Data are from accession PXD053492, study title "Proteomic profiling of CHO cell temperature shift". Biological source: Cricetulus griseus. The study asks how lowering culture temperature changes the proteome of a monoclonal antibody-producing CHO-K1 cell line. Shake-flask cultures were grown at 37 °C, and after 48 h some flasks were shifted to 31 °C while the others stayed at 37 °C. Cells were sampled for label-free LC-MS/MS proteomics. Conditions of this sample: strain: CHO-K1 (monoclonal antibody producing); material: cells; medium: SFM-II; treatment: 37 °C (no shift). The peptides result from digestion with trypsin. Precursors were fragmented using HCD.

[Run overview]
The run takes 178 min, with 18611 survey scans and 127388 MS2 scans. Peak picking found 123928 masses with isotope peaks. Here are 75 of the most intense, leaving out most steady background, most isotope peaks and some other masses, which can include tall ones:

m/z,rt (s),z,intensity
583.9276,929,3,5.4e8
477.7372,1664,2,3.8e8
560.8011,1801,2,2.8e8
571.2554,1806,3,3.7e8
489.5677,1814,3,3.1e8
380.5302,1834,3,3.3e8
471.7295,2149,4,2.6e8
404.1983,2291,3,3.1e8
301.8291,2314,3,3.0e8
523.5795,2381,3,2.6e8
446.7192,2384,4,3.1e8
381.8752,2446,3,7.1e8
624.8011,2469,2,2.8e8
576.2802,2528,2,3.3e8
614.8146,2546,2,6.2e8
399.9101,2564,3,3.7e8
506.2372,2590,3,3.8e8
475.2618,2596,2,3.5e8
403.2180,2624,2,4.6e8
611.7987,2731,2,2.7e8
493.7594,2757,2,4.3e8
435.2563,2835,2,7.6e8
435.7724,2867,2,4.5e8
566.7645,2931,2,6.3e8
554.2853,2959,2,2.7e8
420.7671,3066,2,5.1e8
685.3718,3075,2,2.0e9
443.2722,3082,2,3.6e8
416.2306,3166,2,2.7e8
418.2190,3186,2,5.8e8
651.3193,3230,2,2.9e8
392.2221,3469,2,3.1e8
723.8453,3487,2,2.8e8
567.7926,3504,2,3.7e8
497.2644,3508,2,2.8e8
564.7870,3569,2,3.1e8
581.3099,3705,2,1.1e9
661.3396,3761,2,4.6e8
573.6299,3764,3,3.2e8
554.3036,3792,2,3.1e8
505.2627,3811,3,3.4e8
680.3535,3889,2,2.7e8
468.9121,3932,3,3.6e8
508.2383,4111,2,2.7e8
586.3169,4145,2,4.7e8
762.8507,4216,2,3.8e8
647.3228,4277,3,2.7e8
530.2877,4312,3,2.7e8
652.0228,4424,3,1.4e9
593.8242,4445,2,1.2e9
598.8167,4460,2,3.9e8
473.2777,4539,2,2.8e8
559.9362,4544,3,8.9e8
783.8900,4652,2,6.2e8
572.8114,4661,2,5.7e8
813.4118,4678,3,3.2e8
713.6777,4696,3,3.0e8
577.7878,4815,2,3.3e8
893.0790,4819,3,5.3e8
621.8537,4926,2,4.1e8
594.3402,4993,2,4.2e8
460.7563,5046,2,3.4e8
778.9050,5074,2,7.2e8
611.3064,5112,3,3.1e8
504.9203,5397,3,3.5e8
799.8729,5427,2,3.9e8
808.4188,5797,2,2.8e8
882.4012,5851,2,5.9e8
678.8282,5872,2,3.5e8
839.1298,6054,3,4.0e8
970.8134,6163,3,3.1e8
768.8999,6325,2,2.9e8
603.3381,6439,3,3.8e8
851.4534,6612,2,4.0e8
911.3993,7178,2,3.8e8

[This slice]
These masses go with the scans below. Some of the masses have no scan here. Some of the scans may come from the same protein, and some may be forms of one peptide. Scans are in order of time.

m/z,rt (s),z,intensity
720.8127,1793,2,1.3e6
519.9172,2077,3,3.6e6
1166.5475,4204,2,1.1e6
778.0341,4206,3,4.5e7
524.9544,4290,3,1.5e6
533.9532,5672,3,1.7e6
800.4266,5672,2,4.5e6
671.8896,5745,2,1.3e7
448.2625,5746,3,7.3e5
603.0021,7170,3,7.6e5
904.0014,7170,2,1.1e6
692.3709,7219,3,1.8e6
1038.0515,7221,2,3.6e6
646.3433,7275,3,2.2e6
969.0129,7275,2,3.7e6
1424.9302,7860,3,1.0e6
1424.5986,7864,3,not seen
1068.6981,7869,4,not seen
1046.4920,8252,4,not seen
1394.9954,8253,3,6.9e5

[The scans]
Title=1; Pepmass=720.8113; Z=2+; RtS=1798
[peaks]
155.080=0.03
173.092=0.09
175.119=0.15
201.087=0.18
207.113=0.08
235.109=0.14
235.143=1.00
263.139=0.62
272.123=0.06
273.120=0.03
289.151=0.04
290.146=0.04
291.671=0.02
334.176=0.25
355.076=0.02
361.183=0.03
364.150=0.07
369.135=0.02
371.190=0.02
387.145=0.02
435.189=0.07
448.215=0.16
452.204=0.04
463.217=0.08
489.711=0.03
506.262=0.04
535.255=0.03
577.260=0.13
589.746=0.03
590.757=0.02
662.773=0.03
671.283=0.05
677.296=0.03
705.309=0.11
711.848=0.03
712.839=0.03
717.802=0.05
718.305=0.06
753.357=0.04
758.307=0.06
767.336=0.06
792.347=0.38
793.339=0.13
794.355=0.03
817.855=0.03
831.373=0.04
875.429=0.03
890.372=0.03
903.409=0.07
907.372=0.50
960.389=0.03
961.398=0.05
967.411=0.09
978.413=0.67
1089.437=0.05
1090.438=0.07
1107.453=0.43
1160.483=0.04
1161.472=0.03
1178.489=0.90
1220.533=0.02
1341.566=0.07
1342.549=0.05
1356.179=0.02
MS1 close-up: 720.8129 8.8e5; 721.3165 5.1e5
Peak assignments:
| m/z | ion |
|---|---|
| 235.143 | a2 |
| 1178.489 | y11 |
| 978.413 | y9 |
| 263.139 | b2 |
| 907.372 | y8 |
| 1107.453 | y10 |
| 792.347 | y7 |
| 334.176 | b3 |
| 201.087 | int. AE |
| 448.215 | y4 |
| 175.119 | y1 |
| 235.109 | int. YA |
| 577.260 | y5 |
| 705.309 | y6 |
| 173.092 | int. AE-CO |
| 207.113 | int. YA-CO |
| 463.217 | b4 |
| 1341.566 | y12 |
| 364.150 | int. YAE |
| 435.189 | int. YAEA |
| 1090.438 | y10-NH3 |
| 272.123 | int. AEA |
| 718.305 | b7-H2O |
| 671.283 | y12^2 |
| 1089.437 | y10-H2O |
| 1160.483 | y11-H2O |
| 290.146 | y2 |
| 1161.472 | y11-NH3 |
| 361.183 | y3 |
| 489.711 | y9^2 |
| 662.773 | y12-NH3^2 |
| 589.746 | y11^2 |
| 273.120 | y2-NH3 |
Proposed peptides:
- VYAEADSQESADR 0.99
Source protein: Phosphoacetylglucosamine mutase (Pgm3, G3GTC9)

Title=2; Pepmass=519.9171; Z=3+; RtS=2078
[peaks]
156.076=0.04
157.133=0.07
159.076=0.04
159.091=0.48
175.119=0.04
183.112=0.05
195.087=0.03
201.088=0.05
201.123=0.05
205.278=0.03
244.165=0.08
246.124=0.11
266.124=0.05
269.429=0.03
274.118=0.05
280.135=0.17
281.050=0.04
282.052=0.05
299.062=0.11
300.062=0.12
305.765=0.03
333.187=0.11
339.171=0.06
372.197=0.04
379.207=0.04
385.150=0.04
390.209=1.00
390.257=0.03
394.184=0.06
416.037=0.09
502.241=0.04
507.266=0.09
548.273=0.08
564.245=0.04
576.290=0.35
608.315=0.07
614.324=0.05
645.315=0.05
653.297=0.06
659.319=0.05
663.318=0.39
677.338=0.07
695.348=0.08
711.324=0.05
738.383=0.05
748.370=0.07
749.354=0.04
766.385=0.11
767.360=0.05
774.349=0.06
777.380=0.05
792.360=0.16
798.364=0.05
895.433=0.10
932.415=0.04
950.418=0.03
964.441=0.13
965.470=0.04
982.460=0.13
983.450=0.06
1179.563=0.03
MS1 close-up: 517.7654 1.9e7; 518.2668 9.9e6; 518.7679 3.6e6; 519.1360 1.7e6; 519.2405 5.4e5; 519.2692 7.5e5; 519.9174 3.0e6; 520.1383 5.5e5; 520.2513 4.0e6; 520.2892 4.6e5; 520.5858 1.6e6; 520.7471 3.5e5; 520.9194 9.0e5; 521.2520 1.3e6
Peak assignments:
| m/z | ion |
|---|---|
| 390.209 | y4 |
| 159.091 | imm W |
| 663.318 | y6 |
| 576.290 | y5 |
| 280.135 | y5-NH3^2 |
| 792.360 | y7 |
| 964.441 | b10-H2O |
| 982.460 | b10 |
| 333.187 | y3 |
| 246.124 | int. SW-CO |
| 766.385 | b8 |
| 895.433 | b9 |
| 507.266 | b5 |
| 695.348 | b7 |
| 608.315 | b6 |
| 748.370 | b8-H2O |
| 157.133 | a2 |
| 677.338 | b7-H2O |
| 394.184 | int. AGHQ |
| 774.349 | y7-H2O |
| 339.171 | b7-H2O^2 |
| 645.315 | y6-H2O |
| 266.124 | int. HQ |
| 738.383 | a8 |
| 274.118 | int. SW |
| 201.088 | int. AE |
| 749.354 | b8-NH3 |
| 175.119 | y1 |
| 372.197 | y4-H2O |
| 159.076 | int. SA |
| 932.415 | y9-H2O |
| 379.207 | b4 |
| 195.087 | int. GH |
| 950.418 | y9 |
Proposed peptides:
- LAGHQTSAESWGTGR 0.99
Source protein: Large ribosomal subunit protein uL4 (Rpl4, A0A9J7FZF7)

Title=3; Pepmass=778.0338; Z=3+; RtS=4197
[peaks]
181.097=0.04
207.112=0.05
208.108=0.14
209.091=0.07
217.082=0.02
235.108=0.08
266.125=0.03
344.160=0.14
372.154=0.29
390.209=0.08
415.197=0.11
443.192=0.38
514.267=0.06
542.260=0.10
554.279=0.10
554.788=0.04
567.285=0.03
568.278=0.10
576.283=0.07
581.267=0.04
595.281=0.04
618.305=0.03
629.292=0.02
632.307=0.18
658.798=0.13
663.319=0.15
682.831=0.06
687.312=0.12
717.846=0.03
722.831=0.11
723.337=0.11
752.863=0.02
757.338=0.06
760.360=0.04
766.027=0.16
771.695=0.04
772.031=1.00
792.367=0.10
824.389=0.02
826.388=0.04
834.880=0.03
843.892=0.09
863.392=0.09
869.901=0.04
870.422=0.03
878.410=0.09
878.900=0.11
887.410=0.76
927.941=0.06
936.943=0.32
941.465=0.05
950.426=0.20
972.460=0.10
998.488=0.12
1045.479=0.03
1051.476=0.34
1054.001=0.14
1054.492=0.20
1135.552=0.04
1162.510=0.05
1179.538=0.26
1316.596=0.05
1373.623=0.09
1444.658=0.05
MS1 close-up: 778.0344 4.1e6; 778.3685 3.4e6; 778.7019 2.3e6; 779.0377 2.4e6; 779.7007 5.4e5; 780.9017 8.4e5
Relative to scan 2, this peptide measures about 774.35 Da heavier. The peaks in common include that scan's y4, y5, y6, y7 and y9.
Peak assignments:
| m/z | ion |
|---|---|
| 772.031 | prec-H2O^3 |
| 887.410 | y17^2 |
| 443.192 | b4-NH3 |
| 1051.476 | y10 |
| 936.943 | y18^2 |
| 372.154 | b3-NH3 |
| 1179.538 | y11 |
| 950.426 | y9 |
| 632.307 | b12-H2O^2 |
| 663.319 | y6 |
| 208.108 | b2-H2O |
| 1054.001 | y20^2 |
| 658.798 | y12^2 |
| 998.488 | b10-H2O |
| 687.312 | y13^2 |
| 878.900 | b17^2 |
| 722.831 | y14^2 |
| 723.337 | y14^2 M+1 |
| 568.278 | b11-H2O^2 |
| 972.460 | y19^2 |
| 542.260 | b5-NH3 |
| 792.367 | y7 |
| 1373.623 | y13 |
| 843.892 | y16^2 |
| 878.410 | y17-H2O^2 |
| 863.392 | y8 |
| 390.209 | y4 |
| 235.108 | int. YA |
| 209.091 | b2-NH3 |
| 576.283 | y5 |
| 927.941 | y18-H2O^2 |
| 682.831 | b13-H2O^2 |
| 1162.510 | y11-NH3 |
| 941.465 | b9-H2O |
| 1316.596 | y12 |
| 1444.658 | y14 |
| 207.112 | int. YA-CO |
| 1135.552 | b11-H2O |
| 826.388 | b16-H2O^2 |
| 869.901 | b17-H2O^2 |
| 581.267 | y11-H2O^2 |
| 266.125 | int. HQ |
| 870.422 | b8-H2O |
| 1045.479 | y20-NH3^2 |
| 834.880 | y16-H2O^2 |
| 629.292 | b6-NH3 |
| 217.082 | int. SE |
Proposed peptides:
- QPYAVSELAGHQTSAESWGTGR 0.99
Source protein: Large ribosomal subunit protein uL4 (Rpl4, A0A9J7FZF7)

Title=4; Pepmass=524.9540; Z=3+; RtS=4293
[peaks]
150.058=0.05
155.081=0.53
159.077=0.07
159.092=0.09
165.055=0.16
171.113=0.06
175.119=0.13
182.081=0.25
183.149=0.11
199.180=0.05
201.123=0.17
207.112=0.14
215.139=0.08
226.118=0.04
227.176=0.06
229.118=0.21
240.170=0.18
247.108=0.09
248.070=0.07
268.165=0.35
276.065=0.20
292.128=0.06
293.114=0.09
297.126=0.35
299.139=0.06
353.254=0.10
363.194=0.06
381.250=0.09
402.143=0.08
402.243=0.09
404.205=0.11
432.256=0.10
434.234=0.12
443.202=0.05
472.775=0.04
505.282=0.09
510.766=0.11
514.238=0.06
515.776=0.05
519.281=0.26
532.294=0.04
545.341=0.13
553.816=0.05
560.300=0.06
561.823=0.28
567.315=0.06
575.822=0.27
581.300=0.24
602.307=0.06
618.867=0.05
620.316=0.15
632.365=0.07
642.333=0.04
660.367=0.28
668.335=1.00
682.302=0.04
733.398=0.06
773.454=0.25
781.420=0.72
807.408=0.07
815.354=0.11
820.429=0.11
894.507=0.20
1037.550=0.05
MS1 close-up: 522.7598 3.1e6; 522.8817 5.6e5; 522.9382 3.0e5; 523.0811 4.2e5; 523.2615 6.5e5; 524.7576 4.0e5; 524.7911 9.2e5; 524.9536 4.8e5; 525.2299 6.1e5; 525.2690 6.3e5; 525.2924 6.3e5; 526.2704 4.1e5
Peak assignments:
| m/z | ion |
|---|---|
| 575.822 | b11^2 |
| 519.281 | b10^2 |
| 182.081 | y1 |
| 434.234 | b8^2 |
| 510.766 | b10-NH3^2 |
| 293.114 | y2-NH3 |
| 159.077 | b2 |
| 632.365 | b12^2 |
| 514.238 | b5 |
| 292.128 | y2-H2O |
| 567.315 | b11-NH3^2 |
| 1037.550 | b10 |
| 443.202 | b4 |
| 642.333 | b6 |
Proposed peptides:
- SAFHAKPQGLILQY 0.99
Source protein: Phosphoacetylglucosamine mutase (Pgm3, G3GTC9)

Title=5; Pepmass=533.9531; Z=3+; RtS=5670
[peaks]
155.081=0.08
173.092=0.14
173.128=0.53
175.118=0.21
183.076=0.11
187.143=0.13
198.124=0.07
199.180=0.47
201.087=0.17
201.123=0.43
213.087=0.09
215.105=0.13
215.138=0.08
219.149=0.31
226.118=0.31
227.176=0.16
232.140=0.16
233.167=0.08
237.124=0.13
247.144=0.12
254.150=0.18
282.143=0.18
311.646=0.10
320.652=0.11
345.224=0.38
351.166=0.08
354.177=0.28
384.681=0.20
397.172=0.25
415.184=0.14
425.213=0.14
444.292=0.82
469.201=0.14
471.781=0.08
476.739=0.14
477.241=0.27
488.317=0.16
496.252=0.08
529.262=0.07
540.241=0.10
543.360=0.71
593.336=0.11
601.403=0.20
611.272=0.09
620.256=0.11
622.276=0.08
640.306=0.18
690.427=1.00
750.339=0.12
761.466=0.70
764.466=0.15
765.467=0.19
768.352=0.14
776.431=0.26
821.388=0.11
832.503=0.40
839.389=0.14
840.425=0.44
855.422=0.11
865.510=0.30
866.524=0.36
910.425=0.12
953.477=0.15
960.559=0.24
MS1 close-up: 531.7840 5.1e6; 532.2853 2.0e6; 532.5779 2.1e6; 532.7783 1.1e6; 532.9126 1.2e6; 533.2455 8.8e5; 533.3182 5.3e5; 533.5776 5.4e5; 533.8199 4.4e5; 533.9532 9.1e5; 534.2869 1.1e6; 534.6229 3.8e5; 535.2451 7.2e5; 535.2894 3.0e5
Peak assignments:
| m/z | ion |
|---|---|
| 690.427 | y6 |
| 444.292 | y4 |
| 543.360 | y5 |
| 761.466 | y7 |
| 832.503 | y8 |
| 345.224 | y3 |
| 219.149 | int. FV-CO |
| 226.118 | int. PQ |
| 354.177 | int. PQQ |
| 397.172 | b4-H2O |
| 960.559 | y9 |
| 175.118 | y1 |
| 282.143 | b3-H2O |
| 201.087 | b2 |
| 232.140 | y2 |
| 173.092 | a2 |
| 425.213 | int. PQQA |
| 839.389 | b8 |
| 768.352 | b7 |
| 469.201 | int. DPQQ |
| 415.184 | b4 |
| 750.339 | b7-H2O |
| 247.144 | int. FV |
| 910.425 | b9 |
| 183.076 | b2-H2O |
| 593.336 | y11^2 |
| 213.087 | int. DP |
| 496.252 | int. PQQAA |
| 622.276 | b6-H2O |
| 198.124 | int. PQ-CO |
Proposed peptides:
- EAVDPQQAAFVVIGR 0.99
Source protein: Phosphoacetylglucosamine mutase (Pgm3, G3GTC9)

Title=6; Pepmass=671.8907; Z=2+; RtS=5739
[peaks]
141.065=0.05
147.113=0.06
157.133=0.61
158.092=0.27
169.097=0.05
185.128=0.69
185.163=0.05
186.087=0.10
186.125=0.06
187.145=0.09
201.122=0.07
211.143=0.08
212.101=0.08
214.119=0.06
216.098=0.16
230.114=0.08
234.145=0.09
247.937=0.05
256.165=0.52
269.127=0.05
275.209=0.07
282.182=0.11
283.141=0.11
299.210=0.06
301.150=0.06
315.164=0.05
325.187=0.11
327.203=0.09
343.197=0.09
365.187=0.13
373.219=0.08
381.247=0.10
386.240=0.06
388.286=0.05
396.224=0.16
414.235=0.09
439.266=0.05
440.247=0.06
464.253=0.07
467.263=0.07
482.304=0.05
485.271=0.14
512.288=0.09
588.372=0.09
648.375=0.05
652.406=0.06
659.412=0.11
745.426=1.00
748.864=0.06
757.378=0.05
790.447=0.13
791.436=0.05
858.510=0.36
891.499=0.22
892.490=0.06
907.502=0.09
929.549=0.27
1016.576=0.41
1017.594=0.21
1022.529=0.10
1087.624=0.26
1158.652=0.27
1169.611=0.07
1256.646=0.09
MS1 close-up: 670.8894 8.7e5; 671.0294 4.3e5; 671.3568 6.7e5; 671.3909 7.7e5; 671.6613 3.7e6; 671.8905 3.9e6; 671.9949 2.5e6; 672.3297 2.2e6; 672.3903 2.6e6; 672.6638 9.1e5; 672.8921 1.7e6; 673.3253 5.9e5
Peak assignments:
| m/z | ion |
|---|---|
| 745.426 | y7 |
| 185.128 | b2 |
| 157.133 | a2 |
| 256.165 | b3 |
| 1016.576 | y10 |
| 858.510 | y8 |
| 929.549 | y9 |
| 1158.652 | y12 |
| 1087.624 | y11 |
| 396.224 | b5-H2O |
| 485.271 | b6 |
| 365.187 | y3 |
| 282.182 | int. ALP |
| 381.247 | int. PALV |
| 234.145 | y2 |
| 414.235 | b5 |
| 343.197 | int. LAAS |
| 327.203 | b4 |
| 512.288 | int. PALVM |
| 230.114 | int. AAS |
| 373.219 | y7^2 |
| 211.143 | int. LP |
| 212.101 | int. AAS-H2O |
| 467.263 | b6-H2O |
| 464.253 | y4 |
| 386.240 | a5 |
| 301.150 | int. AASA |
| 299.210 | a4 |
| 147.113 | y1 |
| 648.375 | y6 |
| 169.097 | int. PA |
Proposed peptides:
- ALAASALPALVMSK 0.99
Source protein: Large ribosomal subunit protein uL4 (Rpl4, A0A9J7FZF7)

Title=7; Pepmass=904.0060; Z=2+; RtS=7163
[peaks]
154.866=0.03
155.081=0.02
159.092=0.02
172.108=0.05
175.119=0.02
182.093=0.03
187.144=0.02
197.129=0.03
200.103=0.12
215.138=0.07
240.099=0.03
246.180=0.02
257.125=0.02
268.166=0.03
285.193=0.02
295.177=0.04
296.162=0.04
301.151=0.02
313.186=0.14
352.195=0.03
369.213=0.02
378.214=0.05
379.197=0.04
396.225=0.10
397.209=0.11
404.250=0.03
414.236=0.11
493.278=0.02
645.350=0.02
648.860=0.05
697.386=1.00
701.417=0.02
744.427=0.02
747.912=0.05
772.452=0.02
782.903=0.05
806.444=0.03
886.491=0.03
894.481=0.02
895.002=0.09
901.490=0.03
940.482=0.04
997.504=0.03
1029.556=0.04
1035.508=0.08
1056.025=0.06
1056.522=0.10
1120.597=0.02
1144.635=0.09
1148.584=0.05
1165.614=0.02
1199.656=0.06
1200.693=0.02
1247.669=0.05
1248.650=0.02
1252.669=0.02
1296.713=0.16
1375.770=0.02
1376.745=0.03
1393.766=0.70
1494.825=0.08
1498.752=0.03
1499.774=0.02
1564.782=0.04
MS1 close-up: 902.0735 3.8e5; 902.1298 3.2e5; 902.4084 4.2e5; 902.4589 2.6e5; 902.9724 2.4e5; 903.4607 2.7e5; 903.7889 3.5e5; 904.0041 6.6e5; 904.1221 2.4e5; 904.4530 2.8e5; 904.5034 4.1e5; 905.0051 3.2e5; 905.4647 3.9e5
Peak assignments:
| m/z | ion |
|---|---|
| 697.386 | y13^2 |
| 1393.766 | y13 |
| 1296.713 | y12 |
| 313.186 | b3 |
| 200.103 | b2 |
| 414.236 | b4 |
| 397.209 | b4-NH3 |
| 396.225 | b4-H2O |
| 895.002 | prec-H2O^2 |
| 1494.825 | y14 |
| 215.138 | int. LT |
| 1199.656 | y11 |
| 648.860 | y12^2 |
| 172.108 | a2 |
| 747.912 | y14^2 |
| 296.162 | b3-NH3 |
| 295.177 | b3-H2O |
| 1029.556 | y9 |
| 1376.745 | y13-NH3 |
| 182.093 | b2-H2O |
| 197.129 | int. LT-H2O |
| 268.166 | int. PGL |
| 901.490 | y8 |
| 246.180 | y2 |
| 155.081 | int. PG |
| 493.278 | b5-H2O |
| 187.144 | int. LT-CO |
| 701.417 | y6 |
| 772.452 | y7 |
| 285.193 | a3 |
Proposed peptides:
- QALTPPGLQEAINDLVK 0.90
Source protein: Phosphoacetylglucosamine mutase (Pgm3, G3GTC9)

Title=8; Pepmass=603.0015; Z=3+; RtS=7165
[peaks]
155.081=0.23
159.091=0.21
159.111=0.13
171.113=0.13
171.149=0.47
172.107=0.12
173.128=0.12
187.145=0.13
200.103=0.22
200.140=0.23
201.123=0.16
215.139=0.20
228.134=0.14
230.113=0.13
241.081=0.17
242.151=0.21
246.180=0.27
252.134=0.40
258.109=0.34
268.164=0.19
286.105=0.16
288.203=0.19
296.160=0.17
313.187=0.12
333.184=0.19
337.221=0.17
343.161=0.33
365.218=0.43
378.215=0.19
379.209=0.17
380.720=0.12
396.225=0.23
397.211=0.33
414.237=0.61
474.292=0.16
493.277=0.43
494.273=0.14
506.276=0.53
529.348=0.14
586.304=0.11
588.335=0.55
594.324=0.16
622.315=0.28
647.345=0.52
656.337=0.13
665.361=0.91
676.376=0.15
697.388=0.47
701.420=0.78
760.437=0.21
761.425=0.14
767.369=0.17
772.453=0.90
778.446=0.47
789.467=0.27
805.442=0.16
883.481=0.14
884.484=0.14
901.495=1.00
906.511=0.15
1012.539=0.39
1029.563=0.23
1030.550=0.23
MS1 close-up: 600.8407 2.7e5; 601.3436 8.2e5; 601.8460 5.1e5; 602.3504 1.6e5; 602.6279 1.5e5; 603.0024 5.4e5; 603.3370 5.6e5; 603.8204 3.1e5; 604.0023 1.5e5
Same neutral mass as scan 7, at another charge and at about the same time. The peaks in common include that scan's b3, b4, y2, y6, y7, y8, y9 and y13^2.
Peak assignments:
| m/z | ion |
|---|---|
| 901.495 | y8 |
| 665.361 | b7 |
| 772.453 | y7 |
| 701.420 | y6 |
| 414.237 | b4 |
| 588.335 | y5 |
| 506.276 | y9-H2O^2 |
| 647.345 | b7-H2O |
| 778.446 | b8 |
| 697.388 | y13^2 |
| 365.218 | int. PPGL |
| 493.277 | b5-H2O |
| 252.134 | int. PPG |
| 1012.539 | y9-NH3 |
| 258.109 | int. QE |
| 343.161 | int. IND |
| 397.211 | b4-NH3 |
| 246.180 | y2 |
| 200.140 | int. IN-CO |
| 155.081 | int. PG |
| 396.225 | b4-H2O |
| 1029.563 | y9 |
| 200.103 | b2 |
| 760.437 | b8-H2O |
| 242.151 | int. LQ |
| 215.139 | int. LT |
| 378.215 | y7-NH3^2 |
| 268.164 | int. PGL |
| 296.160 | b3-NH3 |
| 474.292 | y4 |
| 906.511 | b9 |
| 761.425 | b8-NH3 |
| 884.484 | y8-H2O M+1 |
| 228.134 | int. IN |
| 883.481 | y8-H2O |
| 171.113 | int. GL |
| 230.113 | int. QE-CO |
| 187.145 | int. LT-CO |
| 313.187 | b3 |
| 172.107 | a2 |
Proposed peptides:
- QALTPPGLQEAINDLVK 0.99
Source protein: Phosphoacetylglucosamine mutase (Pgm3, G3GTC9)

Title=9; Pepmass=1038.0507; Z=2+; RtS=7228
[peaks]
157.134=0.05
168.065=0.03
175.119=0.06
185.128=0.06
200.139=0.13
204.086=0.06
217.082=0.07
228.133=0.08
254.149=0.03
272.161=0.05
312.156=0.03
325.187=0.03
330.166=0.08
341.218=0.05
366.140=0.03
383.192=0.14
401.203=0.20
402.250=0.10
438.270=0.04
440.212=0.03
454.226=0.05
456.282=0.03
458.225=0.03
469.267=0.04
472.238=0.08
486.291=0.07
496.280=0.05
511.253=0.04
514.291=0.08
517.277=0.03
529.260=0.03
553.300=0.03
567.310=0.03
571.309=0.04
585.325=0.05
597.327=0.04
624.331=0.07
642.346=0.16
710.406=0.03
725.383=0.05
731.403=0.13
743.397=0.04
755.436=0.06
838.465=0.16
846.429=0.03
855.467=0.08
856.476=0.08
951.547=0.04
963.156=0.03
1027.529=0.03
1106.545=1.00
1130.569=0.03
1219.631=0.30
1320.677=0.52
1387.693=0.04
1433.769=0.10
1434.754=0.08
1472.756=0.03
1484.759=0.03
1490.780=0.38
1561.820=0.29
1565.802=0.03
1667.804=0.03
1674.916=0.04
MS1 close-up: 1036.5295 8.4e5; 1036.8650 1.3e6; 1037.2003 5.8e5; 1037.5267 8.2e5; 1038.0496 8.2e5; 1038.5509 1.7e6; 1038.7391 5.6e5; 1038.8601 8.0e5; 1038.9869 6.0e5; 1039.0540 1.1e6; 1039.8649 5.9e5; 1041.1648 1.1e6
Peak assignments:
| m/z | ion |
|---|---|
| 1106.545 | y9 |
| 1320.677 | y11 |
| 1490.780 | y13 |
| 1219.631 | y10 |
| 1561.820 | y14 |
| 401.203 | b4 |
| 838.465 | b9-H2O |
| 642.346 | b7 |
| 383.192 | b4-H2O |
| 731.403 | y6 |
| 200.139 | int. QV-CO |
| 402.250 | y3 |
| 1433.769 | y12 |
| 856.476 | b9 |
| 228.133 | int. QV |
| 514.291 | b5 |
| 330.166 | int. LSE |
| 486.291 | a5 |
| 217.082 | int. SE |
| 624.331 | b7-H2O |
| 185.128 | b2 |
| 755.436 | b8 |
| 175.119 | y1 |
| 496.280 | b5-H2O |
| 585.325 | b6 |
| 272.161 | b3 |
| 157.134 | a2 |
| 951.547 | b10-H2O |
| 1674.916 | y15 |
| 1472.756 | y13-H2O |
| 458.225 | int. TLDQ |
| 312.156 | int. LSE-H2O |
| 846.429 | y7 |
| 567.310 | b6-H2O |
| 517.277 | y4 |
| 254.149 | b3-H2O |
Proposed peptides:
- ALSEIAGLTLPYDTLDQVR 0.99
Source protein: NADH-ubiquinone oxidoreductase 75 kDa subunit, mitochondrial (Ndufs1, G3HDL7)

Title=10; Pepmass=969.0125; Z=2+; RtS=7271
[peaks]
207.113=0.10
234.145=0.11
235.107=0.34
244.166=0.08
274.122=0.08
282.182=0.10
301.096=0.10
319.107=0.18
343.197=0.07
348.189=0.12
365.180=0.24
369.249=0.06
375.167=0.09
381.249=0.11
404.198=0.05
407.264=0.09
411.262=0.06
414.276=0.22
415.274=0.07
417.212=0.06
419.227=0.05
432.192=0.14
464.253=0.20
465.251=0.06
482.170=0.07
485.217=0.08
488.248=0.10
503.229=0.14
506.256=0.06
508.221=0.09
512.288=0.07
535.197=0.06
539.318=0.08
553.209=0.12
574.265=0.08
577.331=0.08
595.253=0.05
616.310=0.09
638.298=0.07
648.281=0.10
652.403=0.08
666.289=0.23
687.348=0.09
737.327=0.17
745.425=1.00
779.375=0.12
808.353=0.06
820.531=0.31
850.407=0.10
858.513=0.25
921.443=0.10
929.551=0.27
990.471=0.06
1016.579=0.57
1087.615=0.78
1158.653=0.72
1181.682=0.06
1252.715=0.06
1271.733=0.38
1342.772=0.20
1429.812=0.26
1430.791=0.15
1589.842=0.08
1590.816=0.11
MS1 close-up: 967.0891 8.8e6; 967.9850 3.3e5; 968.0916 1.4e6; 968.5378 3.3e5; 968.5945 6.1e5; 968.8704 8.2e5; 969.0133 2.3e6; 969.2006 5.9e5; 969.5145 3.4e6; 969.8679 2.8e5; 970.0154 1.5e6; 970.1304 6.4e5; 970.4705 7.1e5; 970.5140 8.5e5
Compared with scan 6, the neutral mass is about 594.24 Da heavier. Recurring here: scan 6's y3, y4, y7, y8, y9, y10, y11 and y12. Moved by the same mass: scan 6's b2 to 779.375 (b7 here), b3 to 850.407 (b8 here), b4 to 921.443 (b9 here).
Peak assignments:
| m/z | ion |
|---|---|
| 745.425 | y7 |
| 1087.615 | y11 |
| 1158.653 | y12 |
| 1016.579 | y10 |
| 1271.733 | y13 |
| 235.107 | b2 |
| 929.551 | y9 |
| 1429.812 | y15 |
| 858.513 | y8 |
| 365.180 | y3 |
| 666.289 | b6 |
| 464.253 | y4 |
| 1342.772 | y14 |
| 319.107 | int. C(cam)SA |
| 432.192 | int. AIC(cam)S |
| 779.375 | b7 |
| 348.189 | b3 |
| 234.145 | y2 |
| 381.249 | int. PALV |
| 207.113 | a2 |
| 301.096 | int. C(cam)SA-H2O |
| 921.443 | b9 |
| 282.182 | int. ALP |
| 850.407 | b8 |
| 648.281 | b6-H2O |
| 508.221 | b4 |
| 1589.842 | y16 |
| 577.331 | y5 |
| 274.122 | int. IC(cam) |
| 512.288 | int. PALVM |
| 638.298 | a6 |
| 343.197 | int. SALA |
| 990.471 | b10-H2O |
| 595.253 | b5 |
Proposed peptides:
- YAIC(cam)SALAASALPALVMSK 0.99
Source protein: Large ribosomal subunit protein uL4 (Rpl4, A0A9J7FZF7)

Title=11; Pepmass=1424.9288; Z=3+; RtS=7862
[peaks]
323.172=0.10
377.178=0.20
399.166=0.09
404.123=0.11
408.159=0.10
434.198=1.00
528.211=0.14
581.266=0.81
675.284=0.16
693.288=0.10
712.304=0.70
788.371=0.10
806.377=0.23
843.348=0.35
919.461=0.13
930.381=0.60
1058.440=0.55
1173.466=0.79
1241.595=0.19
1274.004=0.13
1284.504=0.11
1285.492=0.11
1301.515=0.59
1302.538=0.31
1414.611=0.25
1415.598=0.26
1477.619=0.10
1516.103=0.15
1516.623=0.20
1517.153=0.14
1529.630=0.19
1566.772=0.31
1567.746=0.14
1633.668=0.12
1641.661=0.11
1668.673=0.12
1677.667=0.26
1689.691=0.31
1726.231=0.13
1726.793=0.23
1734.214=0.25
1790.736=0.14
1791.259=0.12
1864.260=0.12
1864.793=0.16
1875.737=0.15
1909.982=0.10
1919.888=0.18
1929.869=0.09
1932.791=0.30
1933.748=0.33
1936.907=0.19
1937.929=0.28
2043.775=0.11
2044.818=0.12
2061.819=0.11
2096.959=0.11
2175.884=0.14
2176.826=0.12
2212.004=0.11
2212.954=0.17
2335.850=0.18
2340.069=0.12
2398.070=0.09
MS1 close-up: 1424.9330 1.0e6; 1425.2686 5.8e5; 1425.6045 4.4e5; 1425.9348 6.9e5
Peak assignments:
| m/z | ion |
|---|---|
| 434.198 | y4 |
| 581.266 | y5 |
| 1173.466 | y10 |
| 712.304 | y6 |
| 930.381 | y8 |
| 1301.515 | y11 |
| 1058.440 | y9 |
| 843.348 | y7 |
| 1566.772 | b14 |
| 1689.691 | y14 |
| 1677.667 | y29^2 |
| 1734.214 | y30^2 |
| 1414.611 | y12 |
| 806.377 | b7 |
| 1726.793 | b15 |
| 1516.623 | y26^2 |
| 377.178 | y3 |
| 1936.907 | b17 |
| 1241.595 | b11 |
| 1529.630 | y13 |
| 1919.888 | b17-NH3 |
| 675.284 | b6-H2O |
| 1875.737 | y16 |
| 528.211 | b5-H2O |
| 1790.736 | y31^2 |
| 1274.004 | y22^2 |
| 919.461 | b8 |
| 1668.673 | y29-H2O^2 |
| 2176.826 | y19 |
| 1864.260 | y32^2 |
| 2061.819 | y18 |
| 2043.775 | y18-H2O |
| 1284.504 | y11-NH3 |
| 2096.959 | b18 |
| 404.123 | int. GGEC(cam) |
| 2212.004 | b19 |
| 693.288 | b6 |
| 408.159 | int. MEF |
| 788.371 | b7-H2O |
| 1477.619 | b26-H2O^2 |
| 399.166 | b4-H2O |
| 2398.070 | b21 |
Proposed peptides:
- EGVMEFLLANHPLDC(cam)PIC(cam)DQ(deam)GGEC(cam)DLQDQSMMFGSDR 0.75
- none of these 0.25
Source protein: NADH-ubiquinone oxidoreductase 75 kDa subunit, mitochondrial (Ndufs1, G3HDL7), if the peptide is right

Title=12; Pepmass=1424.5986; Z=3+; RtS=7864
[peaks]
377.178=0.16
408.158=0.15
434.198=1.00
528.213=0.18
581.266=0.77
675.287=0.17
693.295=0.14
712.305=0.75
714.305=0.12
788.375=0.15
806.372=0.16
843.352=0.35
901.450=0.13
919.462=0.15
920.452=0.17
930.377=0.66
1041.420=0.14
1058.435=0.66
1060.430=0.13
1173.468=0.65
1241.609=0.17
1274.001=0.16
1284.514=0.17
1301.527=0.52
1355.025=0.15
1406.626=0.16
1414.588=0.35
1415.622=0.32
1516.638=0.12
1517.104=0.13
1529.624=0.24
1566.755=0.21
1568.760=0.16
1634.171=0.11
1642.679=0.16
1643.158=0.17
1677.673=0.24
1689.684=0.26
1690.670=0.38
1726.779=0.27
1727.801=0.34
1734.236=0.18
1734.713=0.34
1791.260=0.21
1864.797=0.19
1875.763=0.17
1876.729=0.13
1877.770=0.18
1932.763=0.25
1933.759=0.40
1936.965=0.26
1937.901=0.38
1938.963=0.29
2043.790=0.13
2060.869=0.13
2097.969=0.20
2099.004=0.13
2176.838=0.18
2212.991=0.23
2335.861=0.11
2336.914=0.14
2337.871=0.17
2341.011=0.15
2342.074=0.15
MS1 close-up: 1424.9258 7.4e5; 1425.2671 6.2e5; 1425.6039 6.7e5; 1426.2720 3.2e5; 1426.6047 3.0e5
Peak assignments:
| m/z | ion |
|---|---|
| 434.198 | y4 |
| 581.266 | y5 |
| 712.305 | y6 |
| 1058.435 | y9 |
| 930.377 | y8 |
| 1173.468 | y10 |
| 1301.527 | y11 |
| 1933.759 | y17 M+1 |
| 1414.588 | y12 |
| 843.352 | y7 |
| 1726.779 | b15 |
| 1936.965 | b17 |
| 1689.684 | y14 |
| 1932.763 | y17 |
| 1529.624 | y13 |
| 1566.755 | b14 |
| 528.213 | b5-H2O |
| 1875.763 | y16 |
| 1284.514 | y11-NH3 |
| 675.287 | b6-H2O |
| 1241.609 | b11 |
| 806.372 | b7 |
| 377.178 | y3 |
| 919.462 | b8 |
| 408.158 | int. MEF |
| 788.375 | b7-H2O |
| 693.295 | b6 |
| 1041.420 | y9-NH3 |
| 901.450 | b8-H2O |
| 2043.790 | y18-NH3 |
| 2335.861 | y20 |
Proposed peptides:
- EGVMEFLLANHPLDC(cam)PIC(cam)DQGGEC(cam)DLQDQSMMFGSDR 0.99
Source protein: NADH-ubiquinone oxidoreductase 75 kDa subunit, mitochondrial (Ndufs1, G3HDL7)

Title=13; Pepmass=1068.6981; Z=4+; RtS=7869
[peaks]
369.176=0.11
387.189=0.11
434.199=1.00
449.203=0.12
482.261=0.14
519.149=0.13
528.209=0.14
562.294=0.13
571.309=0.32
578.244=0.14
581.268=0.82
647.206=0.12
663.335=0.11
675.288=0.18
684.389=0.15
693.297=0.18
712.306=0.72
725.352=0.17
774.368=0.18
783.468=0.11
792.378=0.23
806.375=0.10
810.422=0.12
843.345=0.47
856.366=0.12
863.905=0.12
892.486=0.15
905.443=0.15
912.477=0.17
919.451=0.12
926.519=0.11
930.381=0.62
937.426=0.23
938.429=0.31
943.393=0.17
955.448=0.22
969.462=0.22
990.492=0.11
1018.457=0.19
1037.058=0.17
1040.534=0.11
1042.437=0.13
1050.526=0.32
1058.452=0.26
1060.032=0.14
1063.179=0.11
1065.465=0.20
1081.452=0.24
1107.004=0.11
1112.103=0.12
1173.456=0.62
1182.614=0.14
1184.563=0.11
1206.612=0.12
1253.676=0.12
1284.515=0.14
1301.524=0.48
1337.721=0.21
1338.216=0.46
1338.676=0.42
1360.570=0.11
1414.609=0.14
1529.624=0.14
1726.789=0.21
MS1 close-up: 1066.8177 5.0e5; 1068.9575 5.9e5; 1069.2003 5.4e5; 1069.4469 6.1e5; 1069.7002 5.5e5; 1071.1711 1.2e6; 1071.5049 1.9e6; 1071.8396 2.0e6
Same neutral mass as scan 12, in a different charge state and at about the same time. The peaks in common include scan 12's y6, y7, y8, y9, y10, y11, y12 and y13.
Peak assignments:
| m/z | ion |
|---|---|
| 434.199 | y4 |
| 581.268 | y5 |
| 712.306 | y6 |
| 1173.456 | y10 |
| 930.381 | y8 |
| 1301.524 | y11 |
| 843.345 | y7 |
| 1338.676 | b12 |
| 1058.452 | y9 |
| 1726.789 | b15 |
| 693.297 | b6 |
| 675.288 | b6-H2O |
| 1414.609 | y12 |
| 528.209 | b5-H2O |
| 1529.624 | y13 |
| 1284.515 | y11-NH3 |
| 863.905 | b15^2 |
| 919.451 | b8 |
| 990.492 | b9 |
| 806.375 | b7 |
Proposed peptides:
- EGVMEFLLANHPLDC(cam)PIC(cam)DQGGEC(cam)DLQDQSMMFGSDR 0.90
Source protein: NADH-ubiquinone oxidoreductase 75 kDa subunit, mitochondrial (Ndufs1, G3HDL7)

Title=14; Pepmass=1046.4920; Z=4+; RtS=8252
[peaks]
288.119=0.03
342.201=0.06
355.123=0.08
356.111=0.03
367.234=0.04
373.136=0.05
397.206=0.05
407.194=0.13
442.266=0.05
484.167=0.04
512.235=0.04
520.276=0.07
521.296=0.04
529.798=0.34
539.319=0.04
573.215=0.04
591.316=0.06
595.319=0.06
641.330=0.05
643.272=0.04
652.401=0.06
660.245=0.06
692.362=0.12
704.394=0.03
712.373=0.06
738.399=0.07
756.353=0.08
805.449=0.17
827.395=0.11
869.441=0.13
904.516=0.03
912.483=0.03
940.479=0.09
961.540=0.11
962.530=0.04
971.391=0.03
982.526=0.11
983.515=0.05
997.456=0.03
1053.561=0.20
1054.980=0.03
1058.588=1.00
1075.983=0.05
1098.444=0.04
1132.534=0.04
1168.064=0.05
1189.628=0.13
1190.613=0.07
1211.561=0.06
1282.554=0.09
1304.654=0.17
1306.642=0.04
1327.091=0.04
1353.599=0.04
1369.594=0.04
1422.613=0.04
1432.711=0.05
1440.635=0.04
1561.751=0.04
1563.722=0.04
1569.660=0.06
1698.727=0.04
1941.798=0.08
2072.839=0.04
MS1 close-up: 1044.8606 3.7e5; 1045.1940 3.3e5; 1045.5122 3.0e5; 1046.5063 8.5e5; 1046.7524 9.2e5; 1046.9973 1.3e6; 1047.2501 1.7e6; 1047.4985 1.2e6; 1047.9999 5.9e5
Peak assignments:
| m/z | ion |
|---|---|
| 1058.588 | y10 |
| 529.798 | y10^2 |
| 1053.561 | b10 |
| 805.449 | y7 |
| 1304.654 | y12 |
| 1189.628 | y11 |
| 407.194 | y3 |
| 869.441 | b8 |
| 692.362 | y6 |
| 982.526 | b9 |
| 961.540 | y9 |
| 355.123 | int. EQD-H2O |
| 738.399 | b7 |
| 520.276 | y4 |
| 591.316 | y5 |
| 1211.561 | b22^2 |
| 595.319 | y11^2 |
| 342.201 | b3 |
| 373.136 | int. EQD |
| 1432.711 | y13 |
| 641.330 | int. PLGEML |
| 1075.983 | b19^2 |
| 397.206 | int. PLGE |
| 1168.064 | b21^2 |
| 1132.534 | b20^2 |
| 539.319 | int. PGVLTA |
| 367.234 | int. PGVL |
| 1561.751 | y14 |
| 904.516 | y8 |
| 288.119 | int. SAE |
Proposed peptides:
- LIDPLGEMLAPSWEEHATC(cam)LASAEEQDMPGVLTAIMEK 0.99
Source protein: Phosphoacetylglucosamine mutase (Pgm3, G3GTC9)

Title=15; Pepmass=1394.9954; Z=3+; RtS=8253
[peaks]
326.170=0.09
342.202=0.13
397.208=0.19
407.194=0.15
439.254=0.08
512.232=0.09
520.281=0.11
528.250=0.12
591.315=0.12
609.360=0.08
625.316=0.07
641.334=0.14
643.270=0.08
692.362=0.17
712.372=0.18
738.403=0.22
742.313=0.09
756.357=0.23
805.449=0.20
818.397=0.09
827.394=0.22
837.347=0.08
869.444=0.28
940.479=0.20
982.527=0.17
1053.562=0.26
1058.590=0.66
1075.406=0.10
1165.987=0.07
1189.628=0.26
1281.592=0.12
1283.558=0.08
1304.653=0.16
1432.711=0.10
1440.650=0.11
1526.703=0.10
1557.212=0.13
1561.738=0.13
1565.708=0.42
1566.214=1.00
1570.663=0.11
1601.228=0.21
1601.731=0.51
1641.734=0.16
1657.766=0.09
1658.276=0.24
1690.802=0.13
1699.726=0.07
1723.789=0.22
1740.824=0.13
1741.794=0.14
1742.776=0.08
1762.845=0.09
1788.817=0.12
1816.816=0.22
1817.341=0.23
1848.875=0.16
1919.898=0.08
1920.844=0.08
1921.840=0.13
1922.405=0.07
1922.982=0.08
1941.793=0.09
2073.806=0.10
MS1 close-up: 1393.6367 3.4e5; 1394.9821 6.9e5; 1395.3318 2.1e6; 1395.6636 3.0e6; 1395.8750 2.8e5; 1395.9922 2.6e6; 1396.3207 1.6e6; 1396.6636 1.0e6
The same neutral mass as scan 14, at another charge and at about the same time. Recurring here: scan 14's y4, y5, y6, y7, y10, y11, y12 and y13.
Peak assignments:
| m/z | ion |
|---|---|
| 1566.214 | y28^2 M+1 |
| 1058.590 | y10 |
| 1601.731 | y29^2 M+1 |
| 1565.708 | y28^2 |
| 869.444 | b8 |
| 1189.628 | y11 |
| 1053.562 | b10 |
| 1658.276 | y30^2 M+1 |
| 738.403 | b7 |
| 1601.228 | y29^2 |
| 805.449 | y7 |
| 397.208 | int. PLGE |
| 982.527 | b9 |
| 692.362 | y6 |
| 1848.875 | y17 |
| 1304.653 | y12 |
| 407.194 | y3 |
| 641.334 | int. PLGEML |
| 342.202 | b3 |
| 1690.802 | y15 |
| 528.250 | int. PLGEM |
| 591.315 | y5 |
| 520.281 | y4 |
| 1432.711 | y13 |
| 1657.766 | y30^2 |
| 326.170 | int. IDP |
| 439.254 | b4 |
| 1919.898 | y18 |
| 609.360 | b6 |
Proposed peptides:
- LIDPLGEMLAPSWEEHATC(cam)LASAEEQDMPGVLTAIMEK 0.99
Source protein: Phosphoacetylglucosamine mutase (Pgm3, G3GTC9)
Further peaks fit a co-eluting peptide: SRDNGPDGM(ox)EPEGVIESNWNEIVDSFDDMNLSESLLR/3 at m/z 1394.94, with b7 742.313, b10 1075.406, y13 1526.703, y14 1641.734, b16 1699.726

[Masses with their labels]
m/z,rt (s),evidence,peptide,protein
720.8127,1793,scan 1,VYAEADSQESADR,Pgm3
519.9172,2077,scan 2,LAGHQTSAESWGTGR,Rpl4
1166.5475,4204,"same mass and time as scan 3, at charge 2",QPYAVSELAGHQTSAESWGTGR,Rpl4
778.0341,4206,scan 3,QPYAVSELAGHQTSAESWGTGR,Rpl4
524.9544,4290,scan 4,SAFHAKPQGLILQY,Pgm3
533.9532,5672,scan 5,EAVDPQQAAFVVIGR,Pgm3
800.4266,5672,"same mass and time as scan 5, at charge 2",EAVDPQQAAFVVIGR,Pgm3
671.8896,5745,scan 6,ALAASALPALVMSK,Rpl4
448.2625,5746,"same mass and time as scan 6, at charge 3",ALAASALPALVMSK,Rpl4
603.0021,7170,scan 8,QALTPPGLQEAINDLVK,Pgm3
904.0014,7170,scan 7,QALTPPGLQEAINDLVK,Pgm3
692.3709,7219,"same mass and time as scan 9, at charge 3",ALSEIAGLTLPYDTLDQVR,Ndufs1
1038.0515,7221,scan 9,ALSEIAGLTLPYDTLDQVR,Ndufs1
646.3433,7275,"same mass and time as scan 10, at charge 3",YAIC(cam)SALAASALPALVMSK,Rpl4
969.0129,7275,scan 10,YAIC(cam)SALAASALPALVMSK,Rpl4
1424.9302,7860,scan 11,EGVMEFLLANHPLDC(cam)PIC(cam)DQ(deam)GGEC(cam)DLQDQSMMFGSDR (uncertain),"Ndufs1, if the peptide is right"
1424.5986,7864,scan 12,EGVMEFLLANHPLDC(cam)PIC(cam)DQGGEC(cam)DLQDQSMMFGSDR,Ndufs1
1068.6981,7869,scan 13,EGVMEFLLANHPLDC(cam)PIC(cam)DQGGEC(cam)DLQDQSMMFGSDR,Ndufs1
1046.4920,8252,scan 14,LIDPLGEMLAPSWEEHATC(cam)LASAEEQDMPGVLTAIMEK,Pgm3
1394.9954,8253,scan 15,LIDPLGEMLAPSWEEHATC(cam)LASAEEQDMPGVLTAIMEK,Pgm3

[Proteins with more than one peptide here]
- Scans 1, 4, 5, 7, 8, 14 and 15: 5 peptides of Phosphoacetylglucosamine mutase (Pgm3, G3GTC9). These scans cover residues 10-23, 75-127, 470-486 and 506-518 of its 542 residues.
- Scans 2, 3, 6 and 10: 4 peptides of Large ribosomal subunit protein uL4 (Rpl4, A0A9J7FZF7). These scans cover residues 50-71 and 122-140 of its 423 residues.
- Scans 9, 12 and 13: 2 peptides of NADH-ubiquinone oxidoreductase 75 kDa subunit, mitochondrial (Ndufs1, G3HDL7). These scans cover residues 114-150 and 625-643 of its 727 residues. Scan 11 may belong here too.